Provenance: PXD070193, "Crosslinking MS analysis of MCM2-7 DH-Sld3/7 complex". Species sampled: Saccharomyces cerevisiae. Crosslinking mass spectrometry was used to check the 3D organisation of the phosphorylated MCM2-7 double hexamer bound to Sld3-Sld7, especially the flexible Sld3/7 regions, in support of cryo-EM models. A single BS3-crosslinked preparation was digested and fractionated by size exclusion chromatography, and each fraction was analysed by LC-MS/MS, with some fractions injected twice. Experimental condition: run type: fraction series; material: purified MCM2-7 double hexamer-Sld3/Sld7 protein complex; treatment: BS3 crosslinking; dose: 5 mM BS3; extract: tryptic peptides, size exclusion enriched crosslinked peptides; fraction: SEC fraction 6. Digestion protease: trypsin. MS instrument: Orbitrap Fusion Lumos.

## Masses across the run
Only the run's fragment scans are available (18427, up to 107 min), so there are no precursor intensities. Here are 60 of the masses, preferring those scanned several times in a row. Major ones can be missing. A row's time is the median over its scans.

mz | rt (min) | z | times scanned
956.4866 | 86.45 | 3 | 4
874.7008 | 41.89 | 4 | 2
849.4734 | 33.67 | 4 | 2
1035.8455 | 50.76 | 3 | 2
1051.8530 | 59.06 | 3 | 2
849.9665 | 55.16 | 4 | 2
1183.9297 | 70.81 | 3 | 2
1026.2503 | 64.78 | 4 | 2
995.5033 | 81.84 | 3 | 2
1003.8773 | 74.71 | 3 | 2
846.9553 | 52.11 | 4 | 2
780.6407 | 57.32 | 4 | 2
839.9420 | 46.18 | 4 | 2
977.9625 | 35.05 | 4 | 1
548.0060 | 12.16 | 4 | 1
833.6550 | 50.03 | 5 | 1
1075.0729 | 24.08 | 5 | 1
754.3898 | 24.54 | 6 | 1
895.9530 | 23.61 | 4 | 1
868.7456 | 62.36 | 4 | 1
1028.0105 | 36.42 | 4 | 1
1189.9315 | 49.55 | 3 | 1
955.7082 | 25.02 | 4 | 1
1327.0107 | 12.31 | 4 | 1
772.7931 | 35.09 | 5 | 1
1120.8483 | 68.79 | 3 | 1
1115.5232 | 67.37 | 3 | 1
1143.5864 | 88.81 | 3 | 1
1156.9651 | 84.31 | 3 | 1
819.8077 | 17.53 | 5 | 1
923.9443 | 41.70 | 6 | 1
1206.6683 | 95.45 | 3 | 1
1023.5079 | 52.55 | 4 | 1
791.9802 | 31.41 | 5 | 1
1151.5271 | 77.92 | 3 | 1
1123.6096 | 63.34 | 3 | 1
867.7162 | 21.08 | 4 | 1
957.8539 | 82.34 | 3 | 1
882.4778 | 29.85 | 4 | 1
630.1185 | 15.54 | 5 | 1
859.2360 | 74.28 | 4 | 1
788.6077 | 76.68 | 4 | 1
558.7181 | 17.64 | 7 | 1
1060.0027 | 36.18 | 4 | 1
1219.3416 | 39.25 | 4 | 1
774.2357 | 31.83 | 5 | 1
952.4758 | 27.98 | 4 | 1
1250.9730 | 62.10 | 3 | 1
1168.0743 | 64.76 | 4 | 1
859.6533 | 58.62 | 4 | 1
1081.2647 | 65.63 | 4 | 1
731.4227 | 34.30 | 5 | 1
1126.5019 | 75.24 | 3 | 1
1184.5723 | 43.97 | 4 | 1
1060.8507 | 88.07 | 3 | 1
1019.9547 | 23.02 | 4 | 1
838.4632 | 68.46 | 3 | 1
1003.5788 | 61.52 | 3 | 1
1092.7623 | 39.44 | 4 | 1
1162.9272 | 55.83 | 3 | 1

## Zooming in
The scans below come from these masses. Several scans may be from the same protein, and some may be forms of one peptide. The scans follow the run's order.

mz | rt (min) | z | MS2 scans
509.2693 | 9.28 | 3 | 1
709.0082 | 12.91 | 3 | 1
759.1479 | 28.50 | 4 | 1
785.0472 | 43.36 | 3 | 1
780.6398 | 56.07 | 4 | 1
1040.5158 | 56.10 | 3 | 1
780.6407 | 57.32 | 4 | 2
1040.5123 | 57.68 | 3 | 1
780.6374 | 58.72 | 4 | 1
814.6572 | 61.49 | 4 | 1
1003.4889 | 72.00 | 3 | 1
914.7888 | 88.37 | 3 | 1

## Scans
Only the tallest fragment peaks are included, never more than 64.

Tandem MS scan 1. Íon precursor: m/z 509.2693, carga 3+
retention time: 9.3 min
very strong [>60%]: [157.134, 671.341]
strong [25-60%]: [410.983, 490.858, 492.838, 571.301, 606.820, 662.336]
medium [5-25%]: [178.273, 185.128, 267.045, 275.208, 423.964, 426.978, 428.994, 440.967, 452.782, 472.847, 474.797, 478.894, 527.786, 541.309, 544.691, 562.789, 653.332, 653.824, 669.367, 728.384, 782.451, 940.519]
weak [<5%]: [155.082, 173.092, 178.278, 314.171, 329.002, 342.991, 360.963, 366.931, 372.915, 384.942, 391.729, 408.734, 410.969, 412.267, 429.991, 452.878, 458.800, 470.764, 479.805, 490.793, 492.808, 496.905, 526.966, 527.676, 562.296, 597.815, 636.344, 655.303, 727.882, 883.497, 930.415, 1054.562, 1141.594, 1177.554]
Candidate peptides:
- AIEASNGTIQEHKK	confident, 99%
Labelled peaks: 671.341 y12^2; 157.134 a2; 662.336 y12-H2O^2; 606.820 y11^2; 571.301 y10^2; 185.128 b2; 527.786 y9^2; 940.519 y8; 669.367 y5; 782.451 y6; 275.208 y2; 562.789 y10-NH3^2; 728.384 y13^2 iso1; 541.309 y4; 727.882 y13^2; 597.815 y11-H2O^2; 883.497 y7; 314.171 b3; 562.296 y10-H2O^2; 412.267 y3; 470.764 y8^2; 1054.562 y9; 391.729 y6^2; 1141.594 y10

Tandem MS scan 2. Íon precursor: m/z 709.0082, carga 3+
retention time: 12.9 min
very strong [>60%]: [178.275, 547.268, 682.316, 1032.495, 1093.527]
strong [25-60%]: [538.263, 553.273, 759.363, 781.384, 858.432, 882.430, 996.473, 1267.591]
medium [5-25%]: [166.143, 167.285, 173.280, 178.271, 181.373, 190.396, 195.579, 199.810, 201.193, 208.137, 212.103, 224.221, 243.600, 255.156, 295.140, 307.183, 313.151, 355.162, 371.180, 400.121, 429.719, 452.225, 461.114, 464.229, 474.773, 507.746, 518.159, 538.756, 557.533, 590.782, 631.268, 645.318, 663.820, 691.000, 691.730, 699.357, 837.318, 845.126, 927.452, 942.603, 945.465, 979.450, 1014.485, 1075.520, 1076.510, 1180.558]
Candidate peptides:
- KVNDSTNVSSPNTVETYNR	confident, 99%
Labelled peaks: 682.316 y5; 547.268 y9^2; 1093.527 y9; 1032.495 b10; 759.363 b7; 553.273 y4; 781.384 y6; 996.473 y8; 538.263 y9-H2O^2; 858.432 b8; 1267.591 y11; 882.430 y7; 1180.558 y10; 313.151 internal PNT; 945.465 b9; 1014.485 b10-H2O; 1076.510 y9-NH3; 538.756 y9-NH3^2; 212.103 internal PN; 1075.520 y9-H2O; 452.225 y3; 429.719 b8^2; 645.318 b6; 927.452 b9-H2O; 371.180 b7-H2O^2; 979.450 y8-NH3; 663.820 b13-H2O^2; 590.782 y10^2; 464.229 b9-H2O^2; 507.746 b10-H2O^2; 295.140 internal PNT-H2O

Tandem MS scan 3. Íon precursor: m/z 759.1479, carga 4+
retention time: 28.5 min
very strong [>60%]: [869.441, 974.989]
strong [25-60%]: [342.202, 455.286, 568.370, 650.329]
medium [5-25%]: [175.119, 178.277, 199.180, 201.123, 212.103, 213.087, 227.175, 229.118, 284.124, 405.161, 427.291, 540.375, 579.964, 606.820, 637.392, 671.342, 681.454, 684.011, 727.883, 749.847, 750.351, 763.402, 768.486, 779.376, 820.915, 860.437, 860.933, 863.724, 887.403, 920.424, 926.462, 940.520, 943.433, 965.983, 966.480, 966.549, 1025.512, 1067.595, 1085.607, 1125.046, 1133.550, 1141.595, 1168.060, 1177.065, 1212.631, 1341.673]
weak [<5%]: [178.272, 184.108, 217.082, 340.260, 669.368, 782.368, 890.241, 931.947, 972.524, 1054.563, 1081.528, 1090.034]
Against scan 1, the neutral mass is about 1507.78 Da heavier. Shared peaks include scan 1's y5, y8, y9, y10, y11^2, y12^2 and y13^2.
Candidate peptides:
- ILDILLSSETPNPDAIEASNGTIQEHKK	confident, 99%
Labelled peaks: 974.989 y18^2; 869.441 y16^2; 342.202 b3; 650.329 y18^3; 568.370 b5; 455.286 b4; 199.180 a2; 212.103 internal PN; 579.964 y16^3; 681.454 b6; 227.175 b2; 1025.512 y19^2; 926.462 y17^2; 1177.065 y22^2; 684.011 y19^3; 966.480 y18-NH3^2; 1341.673 y12; 860.933 y16-NH3^2; 1168.060 y22-H2O^2; 671.342 y12^2; 763.402 y14^2; 427.291 a4; 201.123 internal LS; 860.437 y24^3; 1212.631 y11; 727.883 y13^2; 1141.595 y10; 606.820 y11^2; 820.915 y15^2; 1133.550 y21^2; 940.520 y8; 965.983 y18-H2O^2; 540.375 a5; 768.486 b7; 405.161 internal SSET; 213.087 internal PD; 966.549 b9-H2O; 229.118 internal LD; 1125.046 y21-NH3^2; 1085.607 b10; 284.124 internal PDA; 1067.595 b10-H2O; 217.082 internal SE; 1081.528 y20-NH3^2; 1054.563 y9; 340.260 internal ILL; 669.368 y5; 1090.034 y20^2; 184.108 internal PN-CO

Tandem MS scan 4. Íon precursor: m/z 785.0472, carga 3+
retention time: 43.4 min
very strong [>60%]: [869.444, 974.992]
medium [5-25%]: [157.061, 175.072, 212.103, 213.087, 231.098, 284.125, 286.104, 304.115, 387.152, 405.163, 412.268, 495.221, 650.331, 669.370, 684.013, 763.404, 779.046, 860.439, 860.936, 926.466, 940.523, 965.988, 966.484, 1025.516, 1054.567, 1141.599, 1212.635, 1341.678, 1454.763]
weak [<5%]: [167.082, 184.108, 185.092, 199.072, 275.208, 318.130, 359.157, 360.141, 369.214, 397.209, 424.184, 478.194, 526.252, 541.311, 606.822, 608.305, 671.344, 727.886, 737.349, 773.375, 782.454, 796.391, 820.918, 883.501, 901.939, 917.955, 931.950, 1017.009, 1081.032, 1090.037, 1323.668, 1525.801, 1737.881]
Against scan 3, the neutral mass is about 680.44 Da lighter. Recurring here: scan 3's y14^2, y15^2, y16^2, y17^2, y18^2, y19^2, y19^3 and y20^2. Shifted by that mass: scan 3's b10 to 405.163 (b4 here).
Candidate peptides:
- SSETPNPDAIEASNGTIQEHKK	confident, 99%
Labelled peaks: 974.992 y18^2; 869.444 y16^2; 286.104 b3-H2O; 212.103 internal PN; 1025.516 y19^2; 405.163 b4; 1341.678 y12; 1212.635 y11; 1141.599 y10; 966.484 y18-NH3^2; 926.466 y17^2; 213.087 internal PD; 175.072 b2; 860.936 y16-NH3^2; 387.152 b4-H2O; 304.115 b3; 940.523 y8; 231.098 internal ET; 157.061 b2-H2O; 284.125 internal PDA; 860.439 y16-H2O^2; 965.988 y18-H2O^2; 779.046 parent-H2O^3; 1054.567 y9; 412.268 y3; 684.013 y19^3; 669.370 y5; 495.221 internal PNPDA; 763.404 y14^2; 1454.763 y13; 608.305 internal PNPDAI; 424.184 internal PNPD; 318.130 internal SET; 782.454 y6; 671.344 y12^2; 397.209 internal PDAI; 185.092 internal PD-CO; 541.311 y4; 1090.037 y20^2; 727.886 y13^2; 275.208 y2; 1737.881 y16; 184.108 internal PN-CO; 526.252 internal PDAIE; 1525.801 y14; 917.955 y17-NH3^2; 1081.032 y20-H2O^2; 883.501 y7; 1323.668 y12-H2O; 606.822 y11^2; 820.918 y15^2; 1017.009 y19-NH3^2

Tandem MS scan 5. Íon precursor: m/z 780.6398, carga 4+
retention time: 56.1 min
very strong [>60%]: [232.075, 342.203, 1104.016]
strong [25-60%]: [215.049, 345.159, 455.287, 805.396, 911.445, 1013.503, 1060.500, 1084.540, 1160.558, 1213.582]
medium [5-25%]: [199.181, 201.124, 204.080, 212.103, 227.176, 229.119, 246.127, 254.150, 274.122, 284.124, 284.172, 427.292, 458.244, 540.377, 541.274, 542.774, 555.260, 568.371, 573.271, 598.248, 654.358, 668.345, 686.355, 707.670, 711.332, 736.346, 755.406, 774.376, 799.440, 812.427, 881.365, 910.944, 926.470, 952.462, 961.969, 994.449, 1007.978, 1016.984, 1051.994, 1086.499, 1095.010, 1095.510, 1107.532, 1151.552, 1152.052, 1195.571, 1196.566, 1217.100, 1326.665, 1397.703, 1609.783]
Candidate peptides: no reliable match

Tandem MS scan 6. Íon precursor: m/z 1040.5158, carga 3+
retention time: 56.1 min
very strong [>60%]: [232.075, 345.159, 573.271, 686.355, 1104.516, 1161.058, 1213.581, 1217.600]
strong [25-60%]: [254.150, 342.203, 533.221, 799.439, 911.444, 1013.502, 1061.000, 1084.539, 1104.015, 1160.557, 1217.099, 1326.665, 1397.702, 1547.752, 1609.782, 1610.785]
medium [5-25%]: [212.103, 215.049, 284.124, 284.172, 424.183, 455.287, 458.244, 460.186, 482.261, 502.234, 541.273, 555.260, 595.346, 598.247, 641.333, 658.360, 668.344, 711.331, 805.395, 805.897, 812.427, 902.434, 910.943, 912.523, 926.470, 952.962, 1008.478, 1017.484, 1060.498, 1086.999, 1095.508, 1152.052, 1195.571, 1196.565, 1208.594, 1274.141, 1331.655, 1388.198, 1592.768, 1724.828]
Candidate peptides:
- AC[Carbamidomethyl]ILDILLSSETPN[Ammonia-loss]PDAIEASNGTIQEHK	likely, 70%
Labelled peaks: 1104.516 y21^2; 232.075 b2; 1161.058 y22^2; 1217.600 y23^2; 345.159 b3; 573.271 b5; 1213.581 y11; 686.355 b6; 1610.785 y15 iso1; 1609.782 y15; 1084.539 y10; 1061.000 y20^2; 799.439 b7; 1013.502 y9; 342.203 internal ILD; 1397.702 y13; 1326.665 y12; 1331.655 y25^2; 458.244 b4; 1095.508 y21-H2O^2; 805.897 y15^2 iso1; 541.273 y4; 284.172 y2; 812.427 y7; 926.470 y8; 455.287 internal ILDI; 502.234 internal C[Carbamidomethyl]ILD; 1008.478 y19-H2O^2; 1208.594 y23-H2O^2; 952.962 y18^2; 805.395 y15^2; 1274.141 y24^2; 1388.198 y26^2; 1152.052 y22-H2O^2; 1017.484 y19^2; 1592.768 y15-NH3; 1196.565 y11-NH3; 555.260 b5-H2O; 658.360 a6; 912.523 b8; 1195.571 y11-H2O; 902.434 y17^2; 284.124 internal PDA; 668.344 b6-H2O

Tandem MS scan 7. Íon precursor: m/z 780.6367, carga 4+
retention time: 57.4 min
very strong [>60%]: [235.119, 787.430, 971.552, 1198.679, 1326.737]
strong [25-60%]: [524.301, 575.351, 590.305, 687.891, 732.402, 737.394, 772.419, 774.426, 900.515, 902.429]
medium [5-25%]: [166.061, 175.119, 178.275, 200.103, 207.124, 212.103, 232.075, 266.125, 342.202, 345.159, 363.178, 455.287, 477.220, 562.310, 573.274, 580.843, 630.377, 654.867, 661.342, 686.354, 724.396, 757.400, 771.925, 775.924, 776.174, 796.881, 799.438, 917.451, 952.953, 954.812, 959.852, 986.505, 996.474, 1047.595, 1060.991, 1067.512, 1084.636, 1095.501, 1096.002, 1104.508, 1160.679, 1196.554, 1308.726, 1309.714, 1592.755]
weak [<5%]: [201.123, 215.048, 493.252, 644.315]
Candidate peptides:
- AC[Carbamidomethyl]ILDILLSSETPNPDAIEASN[Ammonia-loss]GTIQEHK	unlikely, 30%
Labelled peaks: 737.394 y6-H2O; 902.429 y17^2; 796.881 y15^2; 686.354 b6; 952.953 y18^2; 232.075 b2; 799.438 b7; 1196.554 y11; 1104.508 y21^2; 1067.512 y10; 573.274 b5; 342.202 internal ILD; 455.287 internal ILDI; 1096.002 y21-NH3^2; 996.474 y9; 1060.991 y20^2; 345.159 b3; 1592.755 y15; 1095.501 y21-H2O^2

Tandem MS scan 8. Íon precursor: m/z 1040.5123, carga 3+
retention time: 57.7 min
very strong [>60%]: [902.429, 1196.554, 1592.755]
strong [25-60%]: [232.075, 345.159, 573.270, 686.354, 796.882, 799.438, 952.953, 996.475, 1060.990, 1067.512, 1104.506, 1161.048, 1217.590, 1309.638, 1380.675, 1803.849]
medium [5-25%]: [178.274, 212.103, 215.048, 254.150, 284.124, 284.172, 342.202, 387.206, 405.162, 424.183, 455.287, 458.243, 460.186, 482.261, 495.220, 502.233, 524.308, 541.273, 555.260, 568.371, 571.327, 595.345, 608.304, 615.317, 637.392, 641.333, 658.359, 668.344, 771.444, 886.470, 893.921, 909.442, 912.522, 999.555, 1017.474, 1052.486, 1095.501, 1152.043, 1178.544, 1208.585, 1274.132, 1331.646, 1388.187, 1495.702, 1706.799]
Candidate peptides:
- AC[Carbamidomethyl]ILDILLSSETPNPDAIEASN[Ammonia-loss]GTIQEHK	likely, 70%
Labelled peaks: 902.429 y17^2; 1196.554 y11; 1592.755 y15; 686.354 b6; 1104.506 y21^2; 1067.512 y10; 232.075 b2; 573.270 b5; 345.159 b3; 799.438 b7; 796.882 y15^2; 1803.849 y17; 996.475 y9; 952.953 y18^2; 1161.048 y22^2; 1309.638 y12; 1217.590 y23^2; 1380.675 y13; 1060.990 y20^2; 342.202 internal ILD; 212.103 internal PN; 912.522 b8; 458.243 b4; 909.442 y8; 455.287 internal ILDI; 502.233 internal C[Carbamidomethyl]ILD; 284.172 y2; 658.359 a6; 1095.501 y21-H2O^2; 1178.544 y11-H2O; 1331.646 y25^2; 555.260 b5-H2O; 424.183 internal PNPD; 541.273 y4; 608.304 internal PNPDAI; 1052.486 y20-NH3^2; 495.220 internal PNPDA; 284.124 internal PDA; 1274.132 y24^2; 1152.043 y22-H2O^2; 405.162 internal SSET; 668.344 b6-H2O; 893.921 y17-NH3^2; 1495.702 y14; 1208.585 y23-H2O^2; 1706.799 y16; 999.555 b9; 771.444 a7; 387.206 internal C[Carbamidomethyl]IL; 1017.474 y19^2; 1388.187 y26^2

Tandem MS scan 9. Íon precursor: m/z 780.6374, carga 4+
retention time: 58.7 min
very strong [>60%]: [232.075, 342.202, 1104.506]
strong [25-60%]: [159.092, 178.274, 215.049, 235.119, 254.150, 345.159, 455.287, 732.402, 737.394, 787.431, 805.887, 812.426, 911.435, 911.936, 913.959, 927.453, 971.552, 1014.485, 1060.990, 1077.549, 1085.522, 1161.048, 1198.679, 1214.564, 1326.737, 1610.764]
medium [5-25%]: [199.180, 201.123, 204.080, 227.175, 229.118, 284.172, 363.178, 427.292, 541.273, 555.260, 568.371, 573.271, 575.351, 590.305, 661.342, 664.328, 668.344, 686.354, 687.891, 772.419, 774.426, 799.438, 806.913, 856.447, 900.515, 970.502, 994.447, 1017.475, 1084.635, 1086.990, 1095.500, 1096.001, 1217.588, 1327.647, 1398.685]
Candidate peptides:
- AC[Carbamidomethyl]ILDILLSSETPN[Ammonia-loss]PDAIEASNGTIQEHK	unlikely, 20%
- AC[Carbamidomethyl]ILDILLSSETPNPDAIEASN[Ammonia-loss]GTIQEHK	unlikely, 15%
Positional isomers that this scan does not fully resolve.
Labelled peaks (best match): 232.075 b2; 1104.506 y21^2; 342.202 internal ILD; 1161.048 y22^2; 455.287 internal ILDI; 345.159 b3; 1060.990 y20^2; 812.426 y7; 737.394 y6-H2O; 1096.001 y21-NH3^2; 686.354 b6; 573.271 b5; 799.438 b7; 1217.588 y23^2; 204.080 a2; 1017.475 y19^2; 668.344 b6-H2O; 1095.500 y21-H2O^2; 555.260 b5-H2O; 284.172 y2; 541.273 y4; 427.292 internal ILLS

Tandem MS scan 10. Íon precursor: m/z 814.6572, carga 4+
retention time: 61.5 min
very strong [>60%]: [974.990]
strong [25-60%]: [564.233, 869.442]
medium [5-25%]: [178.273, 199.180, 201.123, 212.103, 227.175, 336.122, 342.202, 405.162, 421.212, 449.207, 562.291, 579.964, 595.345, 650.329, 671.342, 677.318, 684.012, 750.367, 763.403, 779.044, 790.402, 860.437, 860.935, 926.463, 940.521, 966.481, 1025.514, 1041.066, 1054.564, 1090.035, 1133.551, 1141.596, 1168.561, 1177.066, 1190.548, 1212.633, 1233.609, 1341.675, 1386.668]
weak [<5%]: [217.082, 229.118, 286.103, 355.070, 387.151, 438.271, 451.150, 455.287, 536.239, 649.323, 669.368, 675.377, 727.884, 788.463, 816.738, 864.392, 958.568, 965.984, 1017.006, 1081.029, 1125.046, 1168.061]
Against scan 3, the neutral mass is about 222.04 Da heavier. Recurring here: that scan's y18^2, y18^3, y19^2, y19^3, y20^2, y21^2, y22^2 and y24^3. Shifted by that mass: scan 3's b2 to 449.207 (b4 here), b3 to 564.233 (b5 here), b4 to 677.318 (b6 here), b5 to 790.402 (b7 here).
Candidate peptides:
- AC[Trioxidation]ILDILLSSETPNPDAIEASNGTIQEHKK	probable, 85%
Labelled peaks: 974.990 y18^2; 869.442 y16^2; 564.233 b5; 1025.514 y19^2; 1177.066 y22^2; 650.329 y18^3; 336.122 b3; 449.207 b4; 677.318 b6; 212.103 internal PN; 342.202 internal ILD; 926.463 y17^2; 1341.675 y12; 790.402 b7; 1133.551 y21^2; 562.291 y10-H2O^2; 1168.561 y22-NH3^2; 421.212 a4; 199.180 internal IL-CO; 1212.633 y11; 684.012 y19^3; 579.964 y16^3; 1141.596 y10; 227.175 internal IL; 405.162 internal SSET; 860.935 y16-NH3^2; 966.481 y18-NH3^2; 763.403 y14^2; 940.521 y8; 201.123 internal LS; 1090.035 y20^2; 671.342 y12^2; 1054.564 y9; 860.437 y24^3; 1233.609 y23^2; 455.287 internal ILDI; 1168.061 y22-H2O^2; 649.323 a6; 965.984 y18-H2O^2; 1125.046 y21-NH3^2; 536.239 a5; 217.082 internal SE; 669.368 y5; 727.884 y13^2; 229.118 internal LD; 1017.006 y19-NH3^2; 1081.029 y20-H2O^2

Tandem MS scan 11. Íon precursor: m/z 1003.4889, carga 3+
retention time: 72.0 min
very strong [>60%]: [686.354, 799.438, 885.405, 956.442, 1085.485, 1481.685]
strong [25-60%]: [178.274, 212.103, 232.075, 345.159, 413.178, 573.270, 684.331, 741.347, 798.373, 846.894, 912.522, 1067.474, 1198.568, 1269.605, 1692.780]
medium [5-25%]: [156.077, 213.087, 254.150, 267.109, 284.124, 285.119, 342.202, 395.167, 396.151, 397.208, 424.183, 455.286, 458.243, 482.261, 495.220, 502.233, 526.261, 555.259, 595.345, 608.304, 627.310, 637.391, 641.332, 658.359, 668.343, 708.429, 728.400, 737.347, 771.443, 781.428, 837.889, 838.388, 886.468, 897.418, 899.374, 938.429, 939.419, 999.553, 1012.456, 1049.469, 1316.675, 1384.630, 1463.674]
Candidate peptides:
- AC[Carbamidomethyl]ILDILLSSETPNPDAIEASNGTIQEH	confident, 99%
Labelled peaks: 1085.485 y10; 885.405 y8; 799.438 b7; 956.442 y9; 686.354 b6; 1481.685 y14; 573.270 b5; 846.894 y16^2; 1198.568 y11; 912.522 b8; 345.159 b3; 798.373 y7; 684.331 y6; 212.103 internal PN; 741.347 y14^2; 232.075 b2; 1692.780 y16; 413.178 y3; 1269.605 y12; 1067.474 y10-H2O; 897.418 y17^2; 284.124 internal PDA; 458.243 b4; 396.151 y3-NH3; 156.077 y1; 424.183 internal PNPD; 395.167 y3-H2O; 526.261 y4; 999.553 b9; 658.359 a6; 495.220 internal PNPDA; 502.233 internal C[Carbamidomethyl]ILD; 342.202 internal ILD; 608.304 internal PNPDAI; 455.286 internal ILDI; 627.310 y5; 838.388 y16-NH3^2; 781.428 b7-H2O; 555.259 b5-H2O; 285.119 y2; 267.109 y2-H2O; 1316.675 b12; 668.343 b6-H2O; 1463.674 y14-H2O; 213.087 internal PD; 397.208 internal PDAI; 938.429 y9-H2O; 771.443 a7; 1384.630 y13; 939.419 y9-NH3; 837.889 y16-H2O^2

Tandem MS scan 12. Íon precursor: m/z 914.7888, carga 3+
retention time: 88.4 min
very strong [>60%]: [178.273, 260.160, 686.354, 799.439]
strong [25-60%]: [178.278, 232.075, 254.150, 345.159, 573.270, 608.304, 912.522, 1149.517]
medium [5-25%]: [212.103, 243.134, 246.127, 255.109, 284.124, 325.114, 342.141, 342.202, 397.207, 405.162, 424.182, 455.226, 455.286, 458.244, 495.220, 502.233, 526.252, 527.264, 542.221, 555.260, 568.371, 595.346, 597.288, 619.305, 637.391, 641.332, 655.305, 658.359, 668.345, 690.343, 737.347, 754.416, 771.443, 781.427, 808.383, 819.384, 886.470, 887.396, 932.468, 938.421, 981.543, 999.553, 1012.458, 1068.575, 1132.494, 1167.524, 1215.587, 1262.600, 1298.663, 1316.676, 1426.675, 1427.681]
Relative to scan 11, this peptide measures about 266.10 Da lighter. Recurring here: scan 11's b3, b4, b5, b6, b7, b8, b9 and b12. Shifted by that mass: scan 11's y4 to 260.160 (y2 here), y8 to 619.305 (y6 here), y9 to 690.343 (y7 here), y10 to 819.384 (y8 here), y11 to 932.468 (y9 here).
Candidate peptides:
- AC[Carbamidomethyl]ILDILLSSETPNPDAIEASNGTIQ	confident, 99%
Labelled peaks: 686.354 b6; 799.439 b7; 260.160 y2; 573.270 b5; 232.075 b2; 345.159 b3; 912.522 b8; 608.304 internal PNPDAI; 212.103 internal PN; 342.202 internal ILD; 455.286 internal ILDI; 819.384 y8; 502.233 internal C[Carbamidomethyl]ILD; 999.553 b9; 658.359 a6; 555.260 b5-H2O; 495.220 internal PNPDA; 526.252 internal PDAIE; 619.305 y6; 458.244 b4; 690.343 y7; 1215.587 y12; 668.345 b6-H2O; 981.543 b9-H2O; 284.124 internal PDA; 1427.681 y14 iso1; 1316.676 b12; 771.443 a7; 932.468 y9; 781.427 b7-H2O; 397.207 internal PDAI; 405.162 internal SSET; 1426.675 y14; 597.288 internal PDAIEA; 243.134 y2-NH3; 1298.663 b12-H2O; 424.182 internal PNPD; 1068.575 b10-H2O

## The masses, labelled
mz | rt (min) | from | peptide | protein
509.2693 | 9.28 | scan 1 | AIEASNGTIQEHKK | SLD3
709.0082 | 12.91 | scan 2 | KVNDSTNVSSPNTVETYNR | SLD3
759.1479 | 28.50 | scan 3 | ILDILLSSETPNPDAIEASNGTIQEHKK | SLD3
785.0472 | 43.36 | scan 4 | SSETPNPDAIEASNGTIQEHKK | SLD3
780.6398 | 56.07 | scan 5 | unknown | -
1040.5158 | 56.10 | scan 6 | AC[Carbamidomethyl]ILDILLSSETPN[Ammonia-loss]PDAIEASNGTIQEHK (uncertain) | SLD3, if the peptide is right
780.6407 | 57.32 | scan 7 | AC[Carbamidomethyl]ILDILLSSETPNPDAIEASN[Ammonia-loss]GTIQEHK (only a guess) | SLD3, if the peptide is right
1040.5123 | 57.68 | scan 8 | AC[Carbamidomethyl]ILDILLSSETPNPDAIEASN[Ammonia-loss]GTIQEHK (uncertain) | SLD3, if the peptide is right
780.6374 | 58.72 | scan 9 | AC[Carbamidomethyl]ILDILLSSETPN[Ammonia-loss]PDAIEASNGTIQEHK (only a guess) | SLD3, if the peptide is right
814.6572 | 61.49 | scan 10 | AC[Trioxidation]ILDILLSSETPNPDAIEASNGTIQEHKK | SLD3
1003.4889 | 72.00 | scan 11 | AC[Carbamidomethyl]ILDILLSSETPNPDAIEASNGTIQEH | SLD3
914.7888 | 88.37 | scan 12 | AC[Carbamidomethyl]ILDILLSSETPNPDAIEASNGTIQ | SLD3

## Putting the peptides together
- Scans 1, 2, 3, 4, 10, 11 and 12: 7 peptides of DNA replication regulator SLD3 (SLD3, P53135). These scans cover residues 350-379 and 430-448 of its 668 residues. Scans 6, 7, 8 and 9 may belong here too.